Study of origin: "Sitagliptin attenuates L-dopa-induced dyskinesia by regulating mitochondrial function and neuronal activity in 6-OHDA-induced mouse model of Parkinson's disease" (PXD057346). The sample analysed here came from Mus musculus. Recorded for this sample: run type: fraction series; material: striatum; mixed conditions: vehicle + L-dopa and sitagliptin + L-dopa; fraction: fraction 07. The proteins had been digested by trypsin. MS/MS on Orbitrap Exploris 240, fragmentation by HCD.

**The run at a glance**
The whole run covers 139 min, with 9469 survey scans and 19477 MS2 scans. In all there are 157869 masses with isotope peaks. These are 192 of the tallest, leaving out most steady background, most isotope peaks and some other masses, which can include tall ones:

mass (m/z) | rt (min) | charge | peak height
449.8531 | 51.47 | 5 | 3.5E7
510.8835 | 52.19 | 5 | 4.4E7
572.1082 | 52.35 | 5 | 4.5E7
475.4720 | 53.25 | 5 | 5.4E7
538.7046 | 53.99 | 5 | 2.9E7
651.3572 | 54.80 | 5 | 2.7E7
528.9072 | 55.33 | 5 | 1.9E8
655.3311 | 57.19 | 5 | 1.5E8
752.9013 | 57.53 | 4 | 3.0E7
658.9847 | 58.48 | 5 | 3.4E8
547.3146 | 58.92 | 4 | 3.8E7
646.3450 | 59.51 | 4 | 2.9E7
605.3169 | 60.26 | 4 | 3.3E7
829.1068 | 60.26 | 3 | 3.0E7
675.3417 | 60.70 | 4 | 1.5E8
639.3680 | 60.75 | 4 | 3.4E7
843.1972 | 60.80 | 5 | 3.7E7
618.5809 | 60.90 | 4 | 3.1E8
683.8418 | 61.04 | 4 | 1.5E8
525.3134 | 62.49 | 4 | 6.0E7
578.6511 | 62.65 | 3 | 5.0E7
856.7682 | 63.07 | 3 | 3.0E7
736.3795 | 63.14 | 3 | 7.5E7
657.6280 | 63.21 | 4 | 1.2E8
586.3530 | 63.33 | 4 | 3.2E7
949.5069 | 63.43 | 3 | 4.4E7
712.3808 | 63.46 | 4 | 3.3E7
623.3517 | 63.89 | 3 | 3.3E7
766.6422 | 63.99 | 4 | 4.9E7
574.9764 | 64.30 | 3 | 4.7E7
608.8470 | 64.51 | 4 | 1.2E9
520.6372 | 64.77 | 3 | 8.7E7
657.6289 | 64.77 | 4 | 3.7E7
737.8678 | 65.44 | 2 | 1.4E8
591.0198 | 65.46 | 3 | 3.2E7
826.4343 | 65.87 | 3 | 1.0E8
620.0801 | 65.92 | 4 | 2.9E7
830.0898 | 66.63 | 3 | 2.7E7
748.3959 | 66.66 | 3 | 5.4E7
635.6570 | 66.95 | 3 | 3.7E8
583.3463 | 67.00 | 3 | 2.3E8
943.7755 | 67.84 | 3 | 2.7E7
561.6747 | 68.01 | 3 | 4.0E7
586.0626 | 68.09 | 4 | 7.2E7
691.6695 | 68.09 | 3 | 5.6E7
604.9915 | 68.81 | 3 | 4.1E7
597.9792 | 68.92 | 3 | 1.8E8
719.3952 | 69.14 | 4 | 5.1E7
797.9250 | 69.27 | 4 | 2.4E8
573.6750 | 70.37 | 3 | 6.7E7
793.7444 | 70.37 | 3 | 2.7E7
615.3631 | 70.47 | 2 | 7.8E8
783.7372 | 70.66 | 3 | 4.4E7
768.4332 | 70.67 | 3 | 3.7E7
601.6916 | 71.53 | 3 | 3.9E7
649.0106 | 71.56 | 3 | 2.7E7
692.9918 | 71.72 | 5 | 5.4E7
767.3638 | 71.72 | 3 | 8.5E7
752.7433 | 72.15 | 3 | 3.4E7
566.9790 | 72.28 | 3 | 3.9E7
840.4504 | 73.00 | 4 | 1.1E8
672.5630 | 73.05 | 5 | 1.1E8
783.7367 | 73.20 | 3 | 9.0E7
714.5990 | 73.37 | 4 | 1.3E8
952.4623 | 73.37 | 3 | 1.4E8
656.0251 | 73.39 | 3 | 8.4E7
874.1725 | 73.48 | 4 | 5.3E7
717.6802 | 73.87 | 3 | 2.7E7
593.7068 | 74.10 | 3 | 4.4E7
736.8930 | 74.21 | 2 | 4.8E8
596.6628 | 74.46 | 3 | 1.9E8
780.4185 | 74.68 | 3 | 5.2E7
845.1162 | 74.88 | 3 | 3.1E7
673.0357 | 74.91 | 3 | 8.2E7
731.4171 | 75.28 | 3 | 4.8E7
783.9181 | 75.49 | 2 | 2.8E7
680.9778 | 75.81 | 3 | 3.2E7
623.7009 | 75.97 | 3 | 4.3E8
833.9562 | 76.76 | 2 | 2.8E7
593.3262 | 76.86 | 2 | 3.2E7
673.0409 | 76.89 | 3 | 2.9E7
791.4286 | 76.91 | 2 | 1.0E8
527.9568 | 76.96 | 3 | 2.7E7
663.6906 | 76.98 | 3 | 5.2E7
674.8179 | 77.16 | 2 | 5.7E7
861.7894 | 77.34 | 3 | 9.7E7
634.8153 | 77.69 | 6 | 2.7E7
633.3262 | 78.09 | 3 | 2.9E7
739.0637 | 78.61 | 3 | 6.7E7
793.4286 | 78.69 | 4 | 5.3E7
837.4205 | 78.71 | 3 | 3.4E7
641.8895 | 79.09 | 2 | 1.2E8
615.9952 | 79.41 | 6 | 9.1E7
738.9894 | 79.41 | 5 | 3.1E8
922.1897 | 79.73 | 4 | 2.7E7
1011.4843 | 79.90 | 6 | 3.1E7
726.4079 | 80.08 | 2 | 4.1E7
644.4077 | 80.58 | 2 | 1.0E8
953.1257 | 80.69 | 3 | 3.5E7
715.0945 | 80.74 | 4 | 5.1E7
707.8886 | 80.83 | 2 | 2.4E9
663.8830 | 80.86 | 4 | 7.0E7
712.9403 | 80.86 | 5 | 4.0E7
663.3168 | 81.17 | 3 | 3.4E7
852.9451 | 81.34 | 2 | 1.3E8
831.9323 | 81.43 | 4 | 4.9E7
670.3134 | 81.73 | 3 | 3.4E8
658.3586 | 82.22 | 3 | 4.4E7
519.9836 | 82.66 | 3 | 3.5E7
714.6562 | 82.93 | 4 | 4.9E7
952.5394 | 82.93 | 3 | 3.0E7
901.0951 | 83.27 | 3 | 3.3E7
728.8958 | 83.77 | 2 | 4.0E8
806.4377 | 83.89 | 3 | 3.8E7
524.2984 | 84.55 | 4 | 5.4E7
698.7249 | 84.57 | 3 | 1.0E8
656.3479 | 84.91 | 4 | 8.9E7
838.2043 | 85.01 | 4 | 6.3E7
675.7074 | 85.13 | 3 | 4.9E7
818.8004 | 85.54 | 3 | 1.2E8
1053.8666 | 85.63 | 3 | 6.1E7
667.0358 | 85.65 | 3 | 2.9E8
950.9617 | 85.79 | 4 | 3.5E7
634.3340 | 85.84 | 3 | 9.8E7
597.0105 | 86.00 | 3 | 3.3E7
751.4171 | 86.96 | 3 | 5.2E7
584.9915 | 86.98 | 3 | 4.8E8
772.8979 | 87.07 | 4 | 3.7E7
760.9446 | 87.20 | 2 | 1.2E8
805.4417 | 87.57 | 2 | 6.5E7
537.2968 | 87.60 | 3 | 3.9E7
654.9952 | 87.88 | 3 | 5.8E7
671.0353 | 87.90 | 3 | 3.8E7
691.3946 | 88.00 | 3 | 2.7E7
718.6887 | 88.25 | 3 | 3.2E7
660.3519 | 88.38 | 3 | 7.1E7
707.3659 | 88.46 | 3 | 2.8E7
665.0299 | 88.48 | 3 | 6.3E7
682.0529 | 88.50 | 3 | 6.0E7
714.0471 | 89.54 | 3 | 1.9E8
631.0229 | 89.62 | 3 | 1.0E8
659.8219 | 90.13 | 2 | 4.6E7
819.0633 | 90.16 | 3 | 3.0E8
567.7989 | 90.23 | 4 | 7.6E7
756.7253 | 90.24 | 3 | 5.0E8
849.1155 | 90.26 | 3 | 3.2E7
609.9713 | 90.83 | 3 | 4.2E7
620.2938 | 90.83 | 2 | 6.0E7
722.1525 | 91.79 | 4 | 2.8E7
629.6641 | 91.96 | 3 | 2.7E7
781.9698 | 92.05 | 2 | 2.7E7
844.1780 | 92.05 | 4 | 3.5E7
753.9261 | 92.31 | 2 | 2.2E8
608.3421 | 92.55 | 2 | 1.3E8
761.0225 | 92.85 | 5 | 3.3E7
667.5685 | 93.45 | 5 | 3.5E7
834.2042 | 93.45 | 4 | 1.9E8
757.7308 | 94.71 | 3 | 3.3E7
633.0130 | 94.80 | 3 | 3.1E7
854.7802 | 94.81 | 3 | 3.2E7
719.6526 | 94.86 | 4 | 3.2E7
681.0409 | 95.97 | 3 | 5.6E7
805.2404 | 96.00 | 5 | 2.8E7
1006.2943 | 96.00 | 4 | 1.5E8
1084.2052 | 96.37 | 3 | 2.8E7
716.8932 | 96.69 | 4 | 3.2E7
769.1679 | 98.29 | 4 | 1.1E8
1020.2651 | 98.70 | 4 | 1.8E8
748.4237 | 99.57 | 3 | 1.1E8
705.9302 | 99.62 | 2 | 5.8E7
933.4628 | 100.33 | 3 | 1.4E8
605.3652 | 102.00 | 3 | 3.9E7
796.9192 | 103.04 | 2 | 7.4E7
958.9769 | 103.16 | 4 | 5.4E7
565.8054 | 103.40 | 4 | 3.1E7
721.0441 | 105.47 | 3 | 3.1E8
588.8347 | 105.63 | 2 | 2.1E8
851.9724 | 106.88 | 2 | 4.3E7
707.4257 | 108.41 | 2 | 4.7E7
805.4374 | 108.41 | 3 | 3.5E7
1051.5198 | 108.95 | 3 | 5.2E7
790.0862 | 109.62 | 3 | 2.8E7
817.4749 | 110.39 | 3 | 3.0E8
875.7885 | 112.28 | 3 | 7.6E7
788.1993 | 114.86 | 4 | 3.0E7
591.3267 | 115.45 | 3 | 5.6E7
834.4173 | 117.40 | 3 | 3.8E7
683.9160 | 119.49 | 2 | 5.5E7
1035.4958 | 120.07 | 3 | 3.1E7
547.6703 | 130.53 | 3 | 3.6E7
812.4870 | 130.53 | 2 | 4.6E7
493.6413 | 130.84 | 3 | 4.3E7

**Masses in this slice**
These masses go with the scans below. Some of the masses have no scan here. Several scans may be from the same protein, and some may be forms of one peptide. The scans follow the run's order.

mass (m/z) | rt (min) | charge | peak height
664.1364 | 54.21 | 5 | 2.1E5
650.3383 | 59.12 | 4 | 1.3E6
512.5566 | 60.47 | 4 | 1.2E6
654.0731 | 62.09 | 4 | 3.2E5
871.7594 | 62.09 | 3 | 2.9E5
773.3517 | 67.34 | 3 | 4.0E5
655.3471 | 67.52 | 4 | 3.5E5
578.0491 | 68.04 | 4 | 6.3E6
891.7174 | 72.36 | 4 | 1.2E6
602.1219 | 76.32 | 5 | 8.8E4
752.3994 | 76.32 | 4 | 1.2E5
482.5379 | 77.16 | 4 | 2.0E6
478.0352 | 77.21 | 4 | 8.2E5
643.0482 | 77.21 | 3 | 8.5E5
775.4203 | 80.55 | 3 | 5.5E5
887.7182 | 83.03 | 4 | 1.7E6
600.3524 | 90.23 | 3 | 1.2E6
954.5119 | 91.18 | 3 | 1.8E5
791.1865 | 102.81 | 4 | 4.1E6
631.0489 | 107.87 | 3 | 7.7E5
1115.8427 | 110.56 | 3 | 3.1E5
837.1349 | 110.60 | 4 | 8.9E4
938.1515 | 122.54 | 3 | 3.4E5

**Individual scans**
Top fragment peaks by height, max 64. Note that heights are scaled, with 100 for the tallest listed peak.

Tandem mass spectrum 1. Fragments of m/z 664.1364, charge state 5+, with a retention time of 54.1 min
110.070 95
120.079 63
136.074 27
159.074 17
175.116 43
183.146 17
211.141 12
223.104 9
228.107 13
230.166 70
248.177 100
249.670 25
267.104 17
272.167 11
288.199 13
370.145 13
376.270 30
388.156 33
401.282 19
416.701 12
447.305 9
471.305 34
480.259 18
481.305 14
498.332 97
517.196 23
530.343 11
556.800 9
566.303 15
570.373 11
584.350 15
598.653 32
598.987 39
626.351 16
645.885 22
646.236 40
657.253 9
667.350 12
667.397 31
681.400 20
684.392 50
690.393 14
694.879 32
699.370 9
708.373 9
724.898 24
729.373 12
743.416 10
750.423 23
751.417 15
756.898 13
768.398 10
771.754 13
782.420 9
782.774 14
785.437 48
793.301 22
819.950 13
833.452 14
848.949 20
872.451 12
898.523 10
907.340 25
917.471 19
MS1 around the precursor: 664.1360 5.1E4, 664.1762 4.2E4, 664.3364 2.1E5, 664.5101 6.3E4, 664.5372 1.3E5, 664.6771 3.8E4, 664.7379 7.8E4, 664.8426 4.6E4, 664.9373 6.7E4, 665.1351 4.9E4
What each peak is: immonium H 110.07 | immonium F 120.08 | immonium Y 136.07 | int TG 159.07 | y(1) 175.12 | int PL-CO 183.15 | int PL 211.14 | a(2) 223.10 | intact tag 230.17 | y(4)^2+ 249.67 | int HE 267.10 | y(2) 288.20 | b(3)-H2O 370.15 | b(3) 388.16 | y(3) 401.28 | y(4)-NH3 481.31 | y(4) 498.33 | b(4) 517.20 | int PK(+229.16)E 584.35 | b(5) 646.24 | int PPK(+229.16)E 681.40 | y(6) 684.39 | y(11)^2+ 743.42 | y(16)^3+ 771.75 | y(7) 785.44 | b(6) 793.30 | y(8) 898.52 | b(7) 907.34
Best hit: SYHEEFNPPK(+229.16)EPM(+15.99)K(+229.16)DDITGEPLIR
Confidence in the match: probable, 95%

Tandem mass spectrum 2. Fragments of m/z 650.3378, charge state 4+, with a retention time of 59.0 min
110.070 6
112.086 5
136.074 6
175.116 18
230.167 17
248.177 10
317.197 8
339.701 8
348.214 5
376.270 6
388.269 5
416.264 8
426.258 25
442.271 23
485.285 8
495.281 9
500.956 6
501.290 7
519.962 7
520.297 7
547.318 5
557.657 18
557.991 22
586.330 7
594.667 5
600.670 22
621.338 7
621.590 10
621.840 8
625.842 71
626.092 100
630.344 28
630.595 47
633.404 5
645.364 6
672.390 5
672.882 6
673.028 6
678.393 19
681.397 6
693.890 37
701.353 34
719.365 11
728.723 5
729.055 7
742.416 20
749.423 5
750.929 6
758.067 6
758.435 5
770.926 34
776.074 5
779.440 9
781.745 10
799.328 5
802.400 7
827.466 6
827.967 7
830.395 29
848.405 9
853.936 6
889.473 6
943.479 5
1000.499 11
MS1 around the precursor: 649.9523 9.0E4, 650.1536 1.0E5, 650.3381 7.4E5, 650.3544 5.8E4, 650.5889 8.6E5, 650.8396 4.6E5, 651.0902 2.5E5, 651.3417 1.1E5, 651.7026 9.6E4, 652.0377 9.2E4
What each peak is: immonium R-NH3 112.09 | y(1) 175.12 | intact tag 230.17 | b(3) 485.29 | b(4) 586.33 | b(5) 701.35 | y(6) 742.42 | a(6) 802.40 | b(6) 830.40 | b(7) 943.48
Best hit: (+229.16)-ASPTDELRQGC(+57.02)GELLIPPM(+15.99)LR
Confidence in the match: probable, 90%

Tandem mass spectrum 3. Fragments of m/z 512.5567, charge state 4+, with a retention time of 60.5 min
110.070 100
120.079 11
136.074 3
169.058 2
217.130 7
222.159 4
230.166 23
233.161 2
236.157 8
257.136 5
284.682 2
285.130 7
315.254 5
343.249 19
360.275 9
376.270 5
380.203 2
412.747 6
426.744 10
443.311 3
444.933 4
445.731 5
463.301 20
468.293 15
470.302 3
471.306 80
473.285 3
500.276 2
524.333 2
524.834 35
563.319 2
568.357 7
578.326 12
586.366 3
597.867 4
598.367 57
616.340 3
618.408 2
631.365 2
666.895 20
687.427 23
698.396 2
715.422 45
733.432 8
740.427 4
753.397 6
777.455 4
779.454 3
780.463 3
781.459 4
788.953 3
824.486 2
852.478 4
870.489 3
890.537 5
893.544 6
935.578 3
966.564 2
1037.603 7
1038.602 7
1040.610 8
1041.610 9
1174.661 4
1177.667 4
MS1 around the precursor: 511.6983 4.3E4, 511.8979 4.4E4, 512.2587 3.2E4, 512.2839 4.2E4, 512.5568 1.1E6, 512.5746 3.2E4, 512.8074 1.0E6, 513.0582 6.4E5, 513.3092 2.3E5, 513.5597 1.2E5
What each peak is: immonium H 110.07 | immonium F 120.08 | intact tag 230.17 | int FH-CO 257.14 | int FH 285.13 | a(1) 315.25 | b(1) 343.25 | y(1) 376.27 | b(5)^2+ 426.74 | a(2) 443.31 | y(7)^3+ 444.93 | y(2) 463.30 | y(4)^2+ 468.29 | b(2) 471.31 | int K(+229.16)D 473.29 | b(6)^2+ 500.28 | y(5)^2+ 524.83 | b(3) 568.36 | y(3) 578.33 | int IK(+229.16)D 586.37 | y(6)^2+ 598.37 | int FIK(+229.16) 618.41 | y(7)^2+ 666.90 | a(4) 687.43 | b(4)-NH3 698.40 | b(4) 715.42 | int FIK(+229.16)D 733.43 | y(8)^2+ 740.43 | y(9)^2+ 788.95 | a(5) 824.49 | b(5) 852.48 | y(4) 935.58
Best hit: (+229.16)-IQPFHFIK(+229.16)DSK(+229.16)
Confidence in the match: secure, 99%

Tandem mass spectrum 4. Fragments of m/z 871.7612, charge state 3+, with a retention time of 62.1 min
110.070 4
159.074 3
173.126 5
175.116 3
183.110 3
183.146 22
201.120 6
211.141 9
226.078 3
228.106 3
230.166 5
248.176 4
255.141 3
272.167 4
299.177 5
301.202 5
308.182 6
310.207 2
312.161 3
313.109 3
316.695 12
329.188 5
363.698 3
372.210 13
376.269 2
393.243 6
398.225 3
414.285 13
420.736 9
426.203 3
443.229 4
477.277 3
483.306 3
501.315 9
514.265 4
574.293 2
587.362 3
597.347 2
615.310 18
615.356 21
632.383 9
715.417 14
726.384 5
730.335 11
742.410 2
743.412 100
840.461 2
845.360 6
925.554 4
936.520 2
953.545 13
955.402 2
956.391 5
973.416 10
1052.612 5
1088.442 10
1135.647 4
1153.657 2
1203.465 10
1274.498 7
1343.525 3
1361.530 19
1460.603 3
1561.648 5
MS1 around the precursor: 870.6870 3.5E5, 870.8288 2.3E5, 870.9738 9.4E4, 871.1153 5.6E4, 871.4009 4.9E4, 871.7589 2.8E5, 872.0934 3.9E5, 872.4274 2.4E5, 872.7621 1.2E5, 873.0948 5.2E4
What each peak is: int SA 159.07 | int LS-CO 173.13 | y(1) 175.12 | int LS-H2O 183.11 | int PI-CO 183.15 | int LS 201.12 | int PI 211.14 | intact tag 230.17 | y(2)-NH3 255.14 | y(2) 272.17 | b(1) 301.20 | int PIV 310.21 | y(3)-NH3 312.16 | y(3) 329.19 | b(2) 414.29 | y(4)-NH3 426.20 | y(4) 443.23 | b(3)-H2O 483.31 | b(3) 501.32 | y(5) 514.27 | a(4) 587.36 | b(4)-H2O 597.35 | y(6) 615.31 | b(4) 615.36 | a(5) 715.42 | b(5)-NH3 726.38 | y(7) 730.34 | b(5) 743.41 | b(6) 840.46 | y(8) 845.36 | a(7) 925.55 | b(7)-NH3 936.52 | b(7) 953.55 | y(9)-H2O 955.40 | y(9)-NH3 956.39 | y(9) 973.42 | b(8) 1052.61 | y(10) 1088.44 | b(9)-H2O 1135.65 | b(9) 1153.66 | y(11) 1203.47 | y(12) 1274.50 | y(13)-H2O 1343.53 | y(13) 1361.53 | y(14) 1460.60 | y(15) 1561.65
Best hit: (+229.16)-ALSNQPIVTVSADDQDDTANGPR
Confidence in the match: secure, 99%

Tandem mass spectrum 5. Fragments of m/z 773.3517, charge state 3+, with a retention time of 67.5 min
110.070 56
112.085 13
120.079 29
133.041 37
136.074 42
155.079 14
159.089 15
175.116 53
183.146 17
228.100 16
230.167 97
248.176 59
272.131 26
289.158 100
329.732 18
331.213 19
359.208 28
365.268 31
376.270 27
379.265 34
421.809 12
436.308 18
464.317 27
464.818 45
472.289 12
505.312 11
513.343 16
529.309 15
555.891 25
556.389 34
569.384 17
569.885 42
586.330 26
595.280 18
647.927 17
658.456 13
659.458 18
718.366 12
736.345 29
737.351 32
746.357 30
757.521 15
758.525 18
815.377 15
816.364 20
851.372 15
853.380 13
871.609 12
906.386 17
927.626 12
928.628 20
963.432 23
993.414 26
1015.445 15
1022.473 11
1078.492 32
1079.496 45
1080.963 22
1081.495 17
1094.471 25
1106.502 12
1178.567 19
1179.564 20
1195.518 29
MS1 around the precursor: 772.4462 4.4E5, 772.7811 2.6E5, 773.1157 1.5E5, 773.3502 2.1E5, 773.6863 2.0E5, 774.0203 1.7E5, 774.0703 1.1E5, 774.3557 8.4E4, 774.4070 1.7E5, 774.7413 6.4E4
What each peak is: immonium R-NH3 112.09 | immonium F 120.08 | immonium C(cam) 133.04 | y(1) 175.12 | intact tag 230.17 | y(2)-NH3 272.13 | y(2) 289.16 | a(1) 331.21 | b(1) 359.21 | b(2) 472.29 | b(3) 529.31 | b(4) 586.33 | a(5) 718.37 | b(5) 746.36 | y(6)-H2O 815.38 | y(6)-NH3 816.36 | b(6) 906.39 | y(7)-NH3 963.43 | b(7) 993.41 | b(15)^2+ 1015.45 | y(8)-NH3 1094.47 | b(8) 1106.50 | y(9)-NH3 1195.52
Best hit: (+229.16)-EIGGC(+57.02)C(+57.02)SLTMFC(+57.02)IRDNR
Confidence in the match: secure, 99%

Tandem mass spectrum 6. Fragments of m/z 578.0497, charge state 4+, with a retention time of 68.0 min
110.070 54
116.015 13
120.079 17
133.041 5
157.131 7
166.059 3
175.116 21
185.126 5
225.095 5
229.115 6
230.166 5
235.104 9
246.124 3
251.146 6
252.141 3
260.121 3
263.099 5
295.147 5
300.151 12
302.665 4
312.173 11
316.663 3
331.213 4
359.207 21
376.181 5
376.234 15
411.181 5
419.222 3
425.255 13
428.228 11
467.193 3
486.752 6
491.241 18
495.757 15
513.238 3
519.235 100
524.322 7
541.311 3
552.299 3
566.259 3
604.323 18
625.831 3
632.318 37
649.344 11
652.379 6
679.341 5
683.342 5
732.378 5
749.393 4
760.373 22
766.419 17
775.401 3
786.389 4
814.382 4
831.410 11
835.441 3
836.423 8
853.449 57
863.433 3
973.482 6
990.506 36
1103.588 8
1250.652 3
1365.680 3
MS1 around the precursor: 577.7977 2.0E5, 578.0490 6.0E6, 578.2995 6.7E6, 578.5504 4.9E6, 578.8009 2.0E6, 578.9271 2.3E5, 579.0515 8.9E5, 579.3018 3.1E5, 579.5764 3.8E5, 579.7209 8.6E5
What each peak is: immonium H 110.07 | immonium F 120.08 | immonium C(cam) 133.04 | int AL-CO 157.13 | y(1) 175.12 | int AL 185.13 | int HS 225.10 | int LD 229.12 | intact tag 230.17 | int DF-CO 235.10 | int LH 251.15 | int DF 263.10 | y(2)-NH3 295.15 | int ALD 300.15 | y(2) 312.17 | a(1) 331.21 | b(1) 359.21 | int LDF 376.18 | y(3) 425.26 | int HSNQ 467.19 | y(8)-H2O^2+ 486.75 | a(2) 491.24 | y(8)^2+ 495.76 | int DFLH 513.24 | b(2) 519.24 | y(4) 524.32 | y(9)^2+ 552.30 | a(3) 604.32 | y(10)^2+ 625.83 | b(3) 632.32 | y(5) 652.38 | y(11)^2+ 683.34 | a(4) 732.38 | y(6)-NH3 749.39 | b(4) 760.37 | y(6) 766.42 | y(13)^2+ 775.40 | b(5)-NH3 814.38 | b(5) 831.41 | y(7)-H2O 835.44 | y(7)-NH3 836.42 | y(7) 853.45 | y(8)-NH3 973.48 | y(8) 990.51 | y(9) 1103.59 | y(10) 1250.65 | y(11) 1365.68
Best hit: (+229.16)-EC(+57.02)LQALDFLHSNQVIHR
Confidence in the match: secure, 99%

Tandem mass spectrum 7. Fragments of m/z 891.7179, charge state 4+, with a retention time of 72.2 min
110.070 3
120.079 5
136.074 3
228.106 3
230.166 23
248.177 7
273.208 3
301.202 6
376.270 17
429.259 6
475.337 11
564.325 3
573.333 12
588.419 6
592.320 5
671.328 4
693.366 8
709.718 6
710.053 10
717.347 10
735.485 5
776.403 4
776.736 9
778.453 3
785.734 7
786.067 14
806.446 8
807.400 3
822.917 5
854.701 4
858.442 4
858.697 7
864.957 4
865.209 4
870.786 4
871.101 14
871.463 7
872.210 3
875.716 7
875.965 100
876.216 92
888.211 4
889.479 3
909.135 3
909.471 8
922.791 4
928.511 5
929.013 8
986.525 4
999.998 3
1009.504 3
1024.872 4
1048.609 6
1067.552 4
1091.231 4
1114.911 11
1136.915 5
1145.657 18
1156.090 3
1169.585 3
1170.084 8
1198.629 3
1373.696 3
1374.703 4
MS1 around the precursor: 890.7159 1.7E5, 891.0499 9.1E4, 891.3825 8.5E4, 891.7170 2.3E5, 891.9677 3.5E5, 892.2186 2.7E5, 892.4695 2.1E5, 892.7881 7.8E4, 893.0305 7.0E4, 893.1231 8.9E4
What each peak is: immonium F 120.08 | immonium Y 136.07 | intact tag 230.17 | a(1) 273.21 | b(1) 301.20 | y(1) 376.27 | b(2) 429.26 | y(2) 475.34 | a(3) 564.33 | y(8)^2+ 573.33 | y(3) 588.42 | b(3) 592.32 | int PPSEFI 671.33 | b(4) 693.37 | y(16)^3+ 709.72 | y(16)^3+ M+1 710.05 | y(4) 735.49 | a(5) 778.45 | b(5) 806.45 | precursor-CH4SO^4+ 875.72 | b(6)-CH4SO 889.48 | y(14)^2+ 928.51 | y(14)^2+ M+1 929.01 | y(7) 1048.61 | y(8) 1145.66 | b(11)-CH4SO 1373.70 | b(11)-CH4SO M+1 1374.70
Best hit: (+229.16)-AQYTLM(+15.99)AQAVDRDTNRPLEPPSEFIVK(+229.16)
Confidence in the match: secure, 99%

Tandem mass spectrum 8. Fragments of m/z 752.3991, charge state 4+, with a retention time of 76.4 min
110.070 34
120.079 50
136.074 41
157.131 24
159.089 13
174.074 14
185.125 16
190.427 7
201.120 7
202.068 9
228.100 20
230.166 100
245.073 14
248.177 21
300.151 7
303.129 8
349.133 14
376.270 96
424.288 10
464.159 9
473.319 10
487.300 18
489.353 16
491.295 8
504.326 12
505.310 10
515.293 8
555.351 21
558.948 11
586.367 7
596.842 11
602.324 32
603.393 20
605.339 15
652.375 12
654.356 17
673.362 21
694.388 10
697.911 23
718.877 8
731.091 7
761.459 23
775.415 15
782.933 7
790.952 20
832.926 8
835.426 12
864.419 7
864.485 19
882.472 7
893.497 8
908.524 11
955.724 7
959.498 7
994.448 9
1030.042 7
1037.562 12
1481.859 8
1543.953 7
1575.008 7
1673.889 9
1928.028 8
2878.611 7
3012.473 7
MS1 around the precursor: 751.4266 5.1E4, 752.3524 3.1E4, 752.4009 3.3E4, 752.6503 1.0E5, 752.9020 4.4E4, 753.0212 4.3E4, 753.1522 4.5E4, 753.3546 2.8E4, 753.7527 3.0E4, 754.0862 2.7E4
What each peak is: immonium F 120.08 | immonium Y 136.07 | a(2) 157.13 | immonium W 159.09 | b(2) 185.13 | intact tag 230.17 | b(3) 300.15 | y(1) 376.27 | y(2) 489.35 | y(3)-NH3 586.37 | int DEK(+229.16) 602.32 | y(3) 603.39 | int ADEK(+229.16) 673.36 | y(8)^2+ 697.91 | y(5) 761.46 | y(9)^2+ 790.95 | y(10)^2+ 864.49 | y(6) 908.52 | y(7) 1037.56
Best hit: IADEK(+229.16)YNDTFWK(+229.16)EFGTNIK(+229.16)
Confidence in the match: secure, 99%

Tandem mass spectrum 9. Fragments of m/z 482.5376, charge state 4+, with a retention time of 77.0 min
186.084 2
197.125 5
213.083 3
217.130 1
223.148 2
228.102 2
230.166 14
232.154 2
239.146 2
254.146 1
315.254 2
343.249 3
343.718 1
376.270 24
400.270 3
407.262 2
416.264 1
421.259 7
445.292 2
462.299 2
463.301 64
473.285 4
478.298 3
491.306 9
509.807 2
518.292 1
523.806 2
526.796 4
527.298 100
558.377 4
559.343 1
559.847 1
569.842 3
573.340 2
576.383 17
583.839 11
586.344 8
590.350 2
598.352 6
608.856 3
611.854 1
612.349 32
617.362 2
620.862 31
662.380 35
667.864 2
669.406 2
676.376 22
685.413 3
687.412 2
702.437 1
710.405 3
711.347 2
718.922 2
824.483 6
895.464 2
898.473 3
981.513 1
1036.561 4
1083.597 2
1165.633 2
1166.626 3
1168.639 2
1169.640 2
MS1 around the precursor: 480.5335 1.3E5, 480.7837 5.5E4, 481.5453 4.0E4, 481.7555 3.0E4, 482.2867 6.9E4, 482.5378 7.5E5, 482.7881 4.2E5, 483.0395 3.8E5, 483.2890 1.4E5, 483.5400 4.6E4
What each peak is: int GQ 186.08 | int PD 213.08 | y(2)-H2O^2+ 223.15 | intact tag 230.17 | y(2)^2+ 232.15 | a(1) 315.25 | b(1) 343.25 | y(4)-H2O^2+ 343.72 | y(1) 376.27 | b(2) 400.27 | b(5)^2+ 421.26 | y(2)-H2O 445.29 | y(2) 463.30 | b(7)-H2O^2+ 518.29 | b(7)^2+ 527.30 | y(3)-H2O 558.38 | y(3) 576.38 | b(8)^2+ 583.84 | b(3) 586.34 | b(9)^2+ 612.35 | b(10)-NH3^2+ 667.86 | b(10)^2+ 676.38 | b(4) 685.41 | y(4)-NH3 687.41 | b(5)-NH3 824.48 | b(7)-NH3 1036.56
Best hit: (+229.16)-LGWVRPDLGQLSK(+229.16)
Confidence in the match: secure, 99%

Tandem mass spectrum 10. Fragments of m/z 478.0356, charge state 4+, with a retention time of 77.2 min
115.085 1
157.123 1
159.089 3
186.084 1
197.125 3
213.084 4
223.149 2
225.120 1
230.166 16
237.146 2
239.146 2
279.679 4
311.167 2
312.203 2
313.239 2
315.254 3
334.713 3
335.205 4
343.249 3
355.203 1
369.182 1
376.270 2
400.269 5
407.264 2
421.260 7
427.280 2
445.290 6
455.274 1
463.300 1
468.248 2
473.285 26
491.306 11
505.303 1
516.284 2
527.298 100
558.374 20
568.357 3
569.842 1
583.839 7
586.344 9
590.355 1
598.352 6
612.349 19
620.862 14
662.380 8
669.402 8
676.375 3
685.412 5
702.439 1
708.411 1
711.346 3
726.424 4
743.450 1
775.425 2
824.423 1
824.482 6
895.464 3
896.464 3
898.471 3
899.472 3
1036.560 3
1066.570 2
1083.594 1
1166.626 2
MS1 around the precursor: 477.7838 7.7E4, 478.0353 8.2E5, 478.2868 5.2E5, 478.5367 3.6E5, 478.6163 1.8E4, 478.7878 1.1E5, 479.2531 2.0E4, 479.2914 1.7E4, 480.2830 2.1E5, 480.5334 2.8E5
Against scan 9, the neutral mass is about 18.01 Da lighter. Shared peaks include that scan's b(3), b(4), b(5)^2+, b(7)^2+, b(8)^2+, b(9)^2+, b(10)^2+ and y(1). Moved by the same mass, divided by the ion's charge: that scan's y(2) to 445.29, y(2)^2+ to 223.15, y(3) to 558.37.
What each peak is: immonium W 159.09 | int GQ 186.08 | int PD 213.08 | y(2)^2+ 223.15 | intact tag 230.17 | int QLS(-18.01) 311.17 | a(1) 315.25 | y(4)-H2O^2+ 334.71 | y(4)-NH3^2+ 335.21 | b(1) 343.25 | int RPD 369.18 | y(1) 376.27 | b(2) 400.27 | b(5)^2+ 421.26 | y(2)-H2O 427.28 | y(2) 445.29 | int VRPD 468.25 | b(7)^2+ 527.30 | y(3) 558.37 | b(8)^2+ 583.84 | b(3) 586.34 | b(9)^2+ 612.35 | y(4)-NH3 669.40 | b(10)^2+ 676.38 | b(4) 685.41 | y(5)-NH3 726.42 | y(5) 743.45 | y(12)-NH3^2+ 775.43 | b(5)-NH3 824.48 | b(7)-NH3 1036.56
Best hit: (+229.16)-LGWVRPDLGQLS(-18.01)K(+229.16)
Confidence in the match: probable, 90%

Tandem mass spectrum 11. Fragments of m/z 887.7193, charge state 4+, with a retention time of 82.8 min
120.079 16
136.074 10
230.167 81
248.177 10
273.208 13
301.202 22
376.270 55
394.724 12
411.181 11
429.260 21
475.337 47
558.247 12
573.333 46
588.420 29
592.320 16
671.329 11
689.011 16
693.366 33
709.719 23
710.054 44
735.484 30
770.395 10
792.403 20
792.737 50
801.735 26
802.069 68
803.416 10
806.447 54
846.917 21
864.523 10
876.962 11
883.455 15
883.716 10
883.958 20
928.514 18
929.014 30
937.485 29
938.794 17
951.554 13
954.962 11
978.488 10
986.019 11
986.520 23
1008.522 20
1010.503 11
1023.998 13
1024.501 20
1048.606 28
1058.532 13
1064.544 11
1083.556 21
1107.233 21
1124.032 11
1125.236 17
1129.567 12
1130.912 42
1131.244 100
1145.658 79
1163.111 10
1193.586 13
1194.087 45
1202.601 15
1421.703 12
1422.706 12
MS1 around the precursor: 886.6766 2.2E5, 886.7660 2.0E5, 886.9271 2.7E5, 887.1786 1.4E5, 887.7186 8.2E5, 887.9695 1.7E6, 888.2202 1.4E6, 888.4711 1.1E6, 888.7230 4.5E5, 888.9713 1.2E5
Against scan 7, this peptide measures about 15.99 Da lighter. Shared peaks include that scan's y(2), y(3), y(4), y(7), y(8), y(8)^2+, y(14)^2+ and y(16)^3+.
What each peak is: immonium F 120.08 | immonium Y 136.07 | intact tag 230.17 | a(1) 273.21 | b(1) 301.20 | y(1) 376.27 | int EPPS 411.18 | b(2) 429.26 | y(2) 475.34 | int PPSEF 558.25 | y(8)^2+ 573.33 | y(3) 588.42 | b(3) 592.32 | int PPSEFI 671.33 | b(4) 693.37 | y(16)^3+ 709.72 | y(16)^3+ M+1 710.05 | y(4) 735.48 | b(19)^3+ 801.74 | b(19)^3+ M+1 802.07 | b(5) 806.45 | b(13)^2+ 846.92 | y(5) 864.52 | precursor-NH3^4+ 883.46 | y(14)^2+ 928.51 | y(14)^2+ M+1 929.01 | b(6) 937.49 | y(6) 951.55 | y(15)^2+ 986.02 | y(15)^2+ M+1 986.52 | b(7) 1008.52 | b(16)-NH3^2+ 1024.00 | b(16)-NH3^2+ M+1 1024.50 | y(7) 1048.61 | y(8) 1145.66 | b(19)-NH3^2+ 1193.59 | b(11) 1421.70 | b(11) M+1 1422.71
Best hit: (+229.16)-AQYTLMAQAVDRDTNRPLEPPSEFIVK(+229.16)
Confidence in the match: secure, 99%

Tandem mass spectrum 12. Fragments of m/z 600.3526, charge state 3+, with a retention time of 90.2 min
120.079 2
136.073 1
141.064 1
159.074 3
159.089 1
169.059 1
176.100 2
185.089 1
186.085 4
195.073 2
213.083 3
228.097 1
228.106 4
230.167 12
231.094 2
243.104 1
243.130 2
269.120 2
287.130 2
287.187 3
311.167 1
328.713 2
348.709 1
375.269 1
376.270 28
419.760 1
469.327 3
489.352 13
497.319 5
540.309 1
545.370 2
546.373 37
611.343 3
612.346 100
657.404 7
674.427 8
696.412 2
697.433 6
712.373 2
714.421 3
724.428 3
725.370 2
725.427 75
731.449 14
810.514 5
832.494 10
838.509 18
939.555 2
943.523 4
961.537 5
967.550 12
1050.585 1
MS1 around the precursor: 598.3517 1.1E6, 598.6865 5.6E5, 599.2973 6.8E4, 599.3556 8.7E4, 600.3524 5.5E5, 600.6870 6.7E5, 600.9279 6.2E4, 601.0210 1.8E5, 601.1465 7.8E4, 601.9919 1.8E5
What each peak is: int TG-H2O 141.06 | int TG 159.07 | int GQ 186.09 | int ET-H2O 213.08 | intact tag 230.17 | int ET 231.09 | int GQG 243.10 | int IE 243.13 | int TGQ-H2O 269.12 | int TGQ 287.13 | b(1) 287.19 | y(1) 376.27 | a(3) 469.33 | y(2) 489.35 | b(3) 497.32 | y(3) 546.37 | b(4) 612.35 | y(4)-NH3 657.40 | y(4) 674.43 | a(5) 697.43 | y(5)-NH3 714.42 | b(5) 725.43 | y(5) 731.45 | a(6) 810.51 | y(6) 832.49 | b(6) 838.51 | a(7) 939.56 | y(7)-H2O 943.52 | y(7) 961.54 | b(7) 967.55 | b(8)-H2O 1050.59
Best hit: (+229.16)-GPLDLIETGQGLK(+229.16)
Confidence in the match: secure, 99%

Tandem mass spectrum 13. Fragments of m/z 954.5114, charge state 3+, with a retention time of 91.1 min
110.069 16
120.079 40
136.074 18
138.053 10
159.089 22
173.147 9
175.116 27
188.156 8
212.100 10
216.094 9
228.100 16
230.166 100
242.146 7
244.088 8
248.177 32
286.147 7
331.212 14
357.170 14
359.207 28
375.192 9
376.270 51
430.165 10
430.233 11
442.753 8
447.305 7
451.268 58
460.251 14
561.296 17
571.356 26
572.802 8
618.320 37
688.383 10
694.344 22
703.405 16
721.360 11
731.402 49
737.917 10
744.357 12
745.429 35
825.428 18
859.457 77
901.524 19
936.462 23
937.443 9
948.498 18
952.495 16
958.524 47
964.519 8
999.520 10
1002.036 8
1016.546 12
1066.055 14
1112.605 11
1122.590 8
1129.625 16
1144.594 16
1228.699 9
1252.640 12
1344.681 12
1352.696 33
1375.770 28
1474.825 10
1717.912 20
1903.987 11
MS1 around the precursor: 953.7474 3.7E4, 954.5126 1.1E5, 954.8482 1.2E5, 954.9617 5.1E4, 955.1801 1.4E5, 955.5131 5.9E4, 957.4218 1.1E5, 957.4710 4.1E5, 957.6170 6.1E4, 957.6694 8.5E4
What each peak is: immonium F 120.08 | immonium W 159.09 | int PN 212.10 | int NE-CO 216.09 | intact tag 230.17 | int IQ 242.15 | int NE 244.09 | a(1) 331.21 | b(1) 359.21 | y(1) 376.27 | int WNE 430.17 | y(6)-NH3^2+ 442.75 | y(6)^2+ 451.27 | b(2) 460.25 | b(3) 561.30 | b(4) 618.32 | y(10)^2+ 688.38 | a(5) 703.41 | b(5) 731.40 | y(11)^2+ 737.92 | y(5) 745.43 | b(6) 859.46 | y(6) 901.52 | precursor-H2O^3+ 948.50 | y(14)^2+ 952.50 | b(7) 958.52 | y(7)-NH3 999.52 | y(15)^2+ 1002.04 | y(7) 1016.55 | y(16)^2+ 1066.06 | y(8)-NH3 1112.61 | y(8) 1129.63 | b(8) 1144.59 | y(9) 1228.70 | y(10) 1375.77 | y(11) 1474.83 | y(13) 1717.91 | y(14) 1903.99
Best hit: (+229.16)-ETTGIQVWNEVFVIDRPNGTK(+229.16)
Confidence in the match: secure, 99%

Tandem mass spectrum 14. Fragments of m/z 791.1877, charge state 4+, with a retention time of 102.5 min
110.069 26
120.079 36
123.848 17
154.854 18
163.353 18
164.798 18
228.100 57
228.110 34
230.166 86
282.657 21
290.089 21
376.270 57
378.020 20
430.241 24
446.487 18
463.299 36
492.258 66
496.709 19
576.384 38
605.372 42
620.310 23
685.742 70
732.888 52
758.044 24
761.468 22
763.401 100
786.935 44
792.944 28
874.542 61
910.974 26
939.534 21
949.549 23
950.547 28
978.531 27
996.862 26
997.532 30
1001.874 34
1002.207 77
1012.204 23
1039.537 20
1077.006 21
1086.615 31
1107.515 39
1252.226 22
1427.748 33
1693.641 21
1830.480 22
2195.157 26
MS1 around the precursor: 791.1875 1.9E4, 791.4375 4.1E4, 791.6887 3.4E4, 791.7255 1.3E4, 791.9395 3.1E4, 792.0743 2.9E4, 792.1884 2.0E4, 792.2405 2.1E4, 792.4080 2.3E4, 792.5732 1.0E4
Relative to scan 9, the neutral mass is about 1234.60 Da heavier. The peaks in common include scan 9's y(1), y(2) and y(3).
What each peak is: immonium F 120.08 | intact tag 230.17 | y(1) 376.27 | y(2) 463.30 | b(2) 492.26 | y(3) 576.38 | b(3) 620.31 | y(14)^3+ 685.74 | b(8)^2+ 732.89 | b(15)^3+ 763.40 | precursor-NH3^4+ 786.94 | y(12)^2+ 792.94 | y(6) 874.54 | b(11)^2+ 910.97 | y(8) 1086.62 | b(7) 1107.52
Best hit: (+229.16)-FDQC(+57.02)VLDK(+229.16)LGWVRPDLGQLSK(+229.16)
Confidence in the match: secure, 99%

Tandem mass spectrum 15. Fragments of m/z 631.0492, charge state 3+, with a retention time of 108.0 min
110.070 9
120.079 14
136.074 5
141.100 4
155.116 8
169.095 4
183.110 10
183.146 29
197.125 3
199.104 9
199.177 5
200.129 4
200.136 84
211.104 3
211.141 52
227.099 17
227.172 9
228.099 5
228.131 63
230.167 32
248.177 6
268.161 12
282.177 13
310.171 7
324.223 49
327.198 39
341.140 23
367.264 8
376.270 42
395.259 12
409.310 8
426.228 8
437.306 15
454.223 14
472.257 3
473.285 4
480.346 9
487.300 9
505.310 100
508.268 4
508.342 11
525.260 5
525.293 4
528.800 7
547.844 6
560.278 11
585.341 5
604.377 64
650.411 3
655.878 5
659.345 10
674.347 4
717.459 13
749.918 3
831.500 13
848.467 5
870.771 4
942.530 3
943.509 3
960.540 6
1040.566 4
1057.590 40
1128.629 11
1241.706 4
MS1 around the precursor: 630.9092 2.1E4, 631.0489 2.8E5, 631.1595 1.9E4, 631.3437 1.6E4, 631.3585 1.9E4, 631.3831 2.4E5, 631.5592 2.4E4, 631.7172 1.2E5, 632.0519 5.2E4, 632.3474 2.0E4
What each peak is: int AP-CO 141.10 | int AP 169.10 | int PL-CO 183.15 | int VP 197.13 | int PE-CO 199.10 | int LL-CO 199.18 | a(2) 200.14 | b(2)-NH3 211.10 | int PL 211.14 | int PE 227.10 | int LL 227.17 | b(2) 228.13 | intact tag 230.17 | int LAP 282.18 | b(3)-NH3 310.17 | int PLL 324.22 | b(3) 327.20 | int PEN 341.14 | y(1) 376.27 | int LLAP 395.26 | int PLLL 437.31 | int PENL 454.22 | y(6)-NH3^2+ 472.26 | y(2)-H2O 487.30 | y(2) 505.31 | int PLLLA 508.34 | y(3) 604.38 | b(6) 650.41 | y(4) 717.46 | y(5) 831.50 | y(6)-H2O 942.53 | y(6)-NH3 943.51 | y(6) 960.54 | y(7)-NH3 1040.57 | y(7) 1057.59 | y(8) 1128.63 | y(9) 1241.71
Best hit: NLVPLLLAPENLVEK(+229.16)
Confidence in the match: probable, 90%

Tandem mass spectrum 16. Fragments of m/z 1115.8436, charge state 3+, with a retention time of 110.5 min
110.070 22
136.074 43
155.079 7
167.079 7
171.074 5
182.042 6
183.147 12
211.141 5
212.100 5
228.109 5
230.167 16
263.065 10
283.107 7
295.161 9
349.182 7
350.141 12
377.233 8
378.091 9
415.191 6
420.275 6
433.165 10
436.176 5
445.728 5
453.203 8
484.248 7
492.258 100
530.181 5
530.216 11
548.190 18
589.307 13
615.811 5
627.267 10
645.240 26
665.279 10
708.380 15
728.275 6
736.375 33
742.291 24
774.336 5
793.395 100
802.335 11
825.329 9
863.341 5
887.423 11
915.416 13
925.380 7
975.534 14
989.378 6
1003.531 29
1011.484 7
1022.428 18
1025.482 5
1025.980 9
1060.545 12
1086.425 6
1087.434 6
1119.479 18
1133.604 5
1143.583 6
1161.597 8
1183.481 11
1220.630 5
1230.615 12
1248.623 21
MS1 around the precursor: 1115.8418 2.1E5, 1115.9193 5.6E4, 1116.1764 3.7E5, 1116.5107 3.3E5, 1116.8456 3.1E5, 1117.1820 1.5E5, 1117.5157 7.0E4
What each peak is: immonium H 110.07 | immonium Y 136.07 | int GP 155.08 | int PI-CO 183.15 | int PI 211.14 | int PN 212.10 | intact tag 230.17 | int DM(+15.99) 263.07 | y(2) 295.16 | int PPPG 349.18 | int PDH 350.14 | b(1) 377.23 | int DDM(+15.99) 378.09 | int PPGY 415.19 | int PGYD 433.17 | int PSGPN 453.20 | b(2) 492.26 | int PPGYD 530.22 | int PGYDD 548.19 | b(3) 589.31 | int PPPGYD 627.27 | int PPGYDD 645.24 | a(4) 708.38 | b(4) 736.38 | b(5) 793.40 | y(8)-CH4SO 925.38 | a(7) 975.53 | y(8) 989.38 | b(7) 1003.53 | y(9)-CH4SO 1022.43 | b(18)^2+ 1025.48 | b(18)^2+ M+1 1025.98 | b(8) 1060.55 | y(9) 1086.43 | y(9) M+1 1087.43 | y(10)-CH4SO 1119.48 | a(9) 1133.60 | b(9)-H2O 1143.58 | b(9) 1161.60 | y(10) 1183.48 | a(10) 1220.63 | b(10)-H2O 1230.62 | b(10) 1248.62
Best hit: (+229.16)-FDPFGPIGTSPSGPNPDHLPPPGYDDM(+15.99)YL
Confidence in the match: probable, 90%

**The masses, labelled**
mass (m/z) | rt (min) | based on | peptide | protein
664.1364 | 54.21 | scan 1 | SYHEEFNPPK(+229.16)EPM(+15.99)K(+229.16)DDITGEPLIR | Ak2
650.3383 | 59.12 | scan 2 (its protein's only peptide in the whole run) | (+229.16)-ASPTDELRQGC(+57.02)GELLIPPM(+15.99)LR | Trpm6 (rests on one peptide)
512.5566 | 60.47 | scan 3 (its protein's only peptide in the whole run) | (+229.16)-IQPFHFIK(+229.16)DSK(+229.16) | Fbxo22 (rests on one peptide)
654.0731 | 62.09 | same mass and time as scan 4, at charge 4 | (+229.16)-ALSNQPIVTVSADDQDDTANGPR | Cdh11
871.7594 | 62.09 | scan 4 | (+229.16)-ALSNQPIVTVSADDQDDTANGPR | Cdh11
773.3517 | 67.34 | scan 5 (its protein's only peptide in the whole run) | (+229.16)-EIGGC(+57.02)C(+57.02)SLTMFC(+57.02)IRDNR | Lrrc1 (rests on one peptide)
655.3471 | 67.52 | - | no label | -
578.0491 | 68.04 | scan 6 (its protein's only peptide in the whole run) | (+229.16)-EC(+57.02)LQALDFLHSNQVIHR | Pak3 (rests on one peptide)
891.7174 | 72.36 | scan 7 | (+229.16)-AQYTLM(+15.99)AQAVDRDTNRPLEPPSEFIVK(+229.16) | Cdh11
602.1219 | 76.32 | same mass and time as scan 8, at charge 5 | IADEK(+229.16)YNDTFWK(+229.16)EFGTNIK(+229.16) | Hsp90b1
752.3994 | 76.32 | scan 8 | IADEK(+229.16)YNDTFWK(+229.16)EFGTNIK(+229.16) | Hsp90b1
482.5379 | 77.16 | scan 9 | (+229.16)-LGWVRPDLGQLSK(+229.16) | Ndufa8
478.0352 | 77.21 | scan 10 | (+229.16)-LGWVRPDLGQLS(-18.01)K(+229.16) | Ndufa8
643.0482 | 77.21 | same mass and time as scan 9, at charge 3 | (+229.16)-LGWVRPDLGQLSK(+229.16) | Ndufa8
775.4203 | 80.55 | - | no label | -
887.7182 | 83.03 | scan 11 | (+229.16)-AQYTLMAQAVDRDTNRPLEPPSEFIVK(+229.16) | Cdh11
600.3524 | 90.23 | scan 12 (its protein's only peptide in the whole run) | (+229.16)-GPLDLIETGQGLK(+229.16) | Phldb1 (rests on one peptide)
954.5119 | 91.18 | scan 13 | (+229.16)-ETTGIQVWNEVFVIDRPNGTK(+229.16) | Atl2
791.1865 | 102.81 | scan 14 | (+229.16)-FDQC(+57.02)VLDK(+229.16)LGWVRPDLGQLSK(+229.16) | Ndufa8
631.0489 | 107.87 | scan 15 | NLVPLLLAPENLVEK(+229.16) | Atl2
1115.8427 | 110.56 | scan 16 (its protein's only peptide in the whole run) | (+229.16)-FDPFGPIGTSPSGPNPDHLPPPGYDDM(+15.99)YL | Psmf1 (rests on one peptide)
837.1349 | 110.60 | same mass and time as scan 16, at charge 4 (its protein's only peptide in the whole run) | (+229.16)-FDPFGPIGTSPSGPNPDHLPPPGYDDM(+15.99)YL | Psmf1 (rests on one peptide)
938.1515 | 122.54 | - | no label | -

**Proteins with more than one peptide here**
- Scans 4, 7 and 11: 2 peptides of Cadherin-11 (Cdh11, P55288). These scans cover residues 122-148 and 504-526 of its 796 residues.
- Scans 9, 10 and 14: 2 peptides of NADH dehydrogenase [ubiquinone] 1 alpha subcomplex subunit 8 (Ndufa8, Q9DCJ5). These scans cover residues 107-127 of its 172 residues.
- Scans 13 and 15: 2 peptides of Atlastin-2 (Atl2, Q6PA06). These scans cover residues 146-166 and 326-340 of its 583 residues.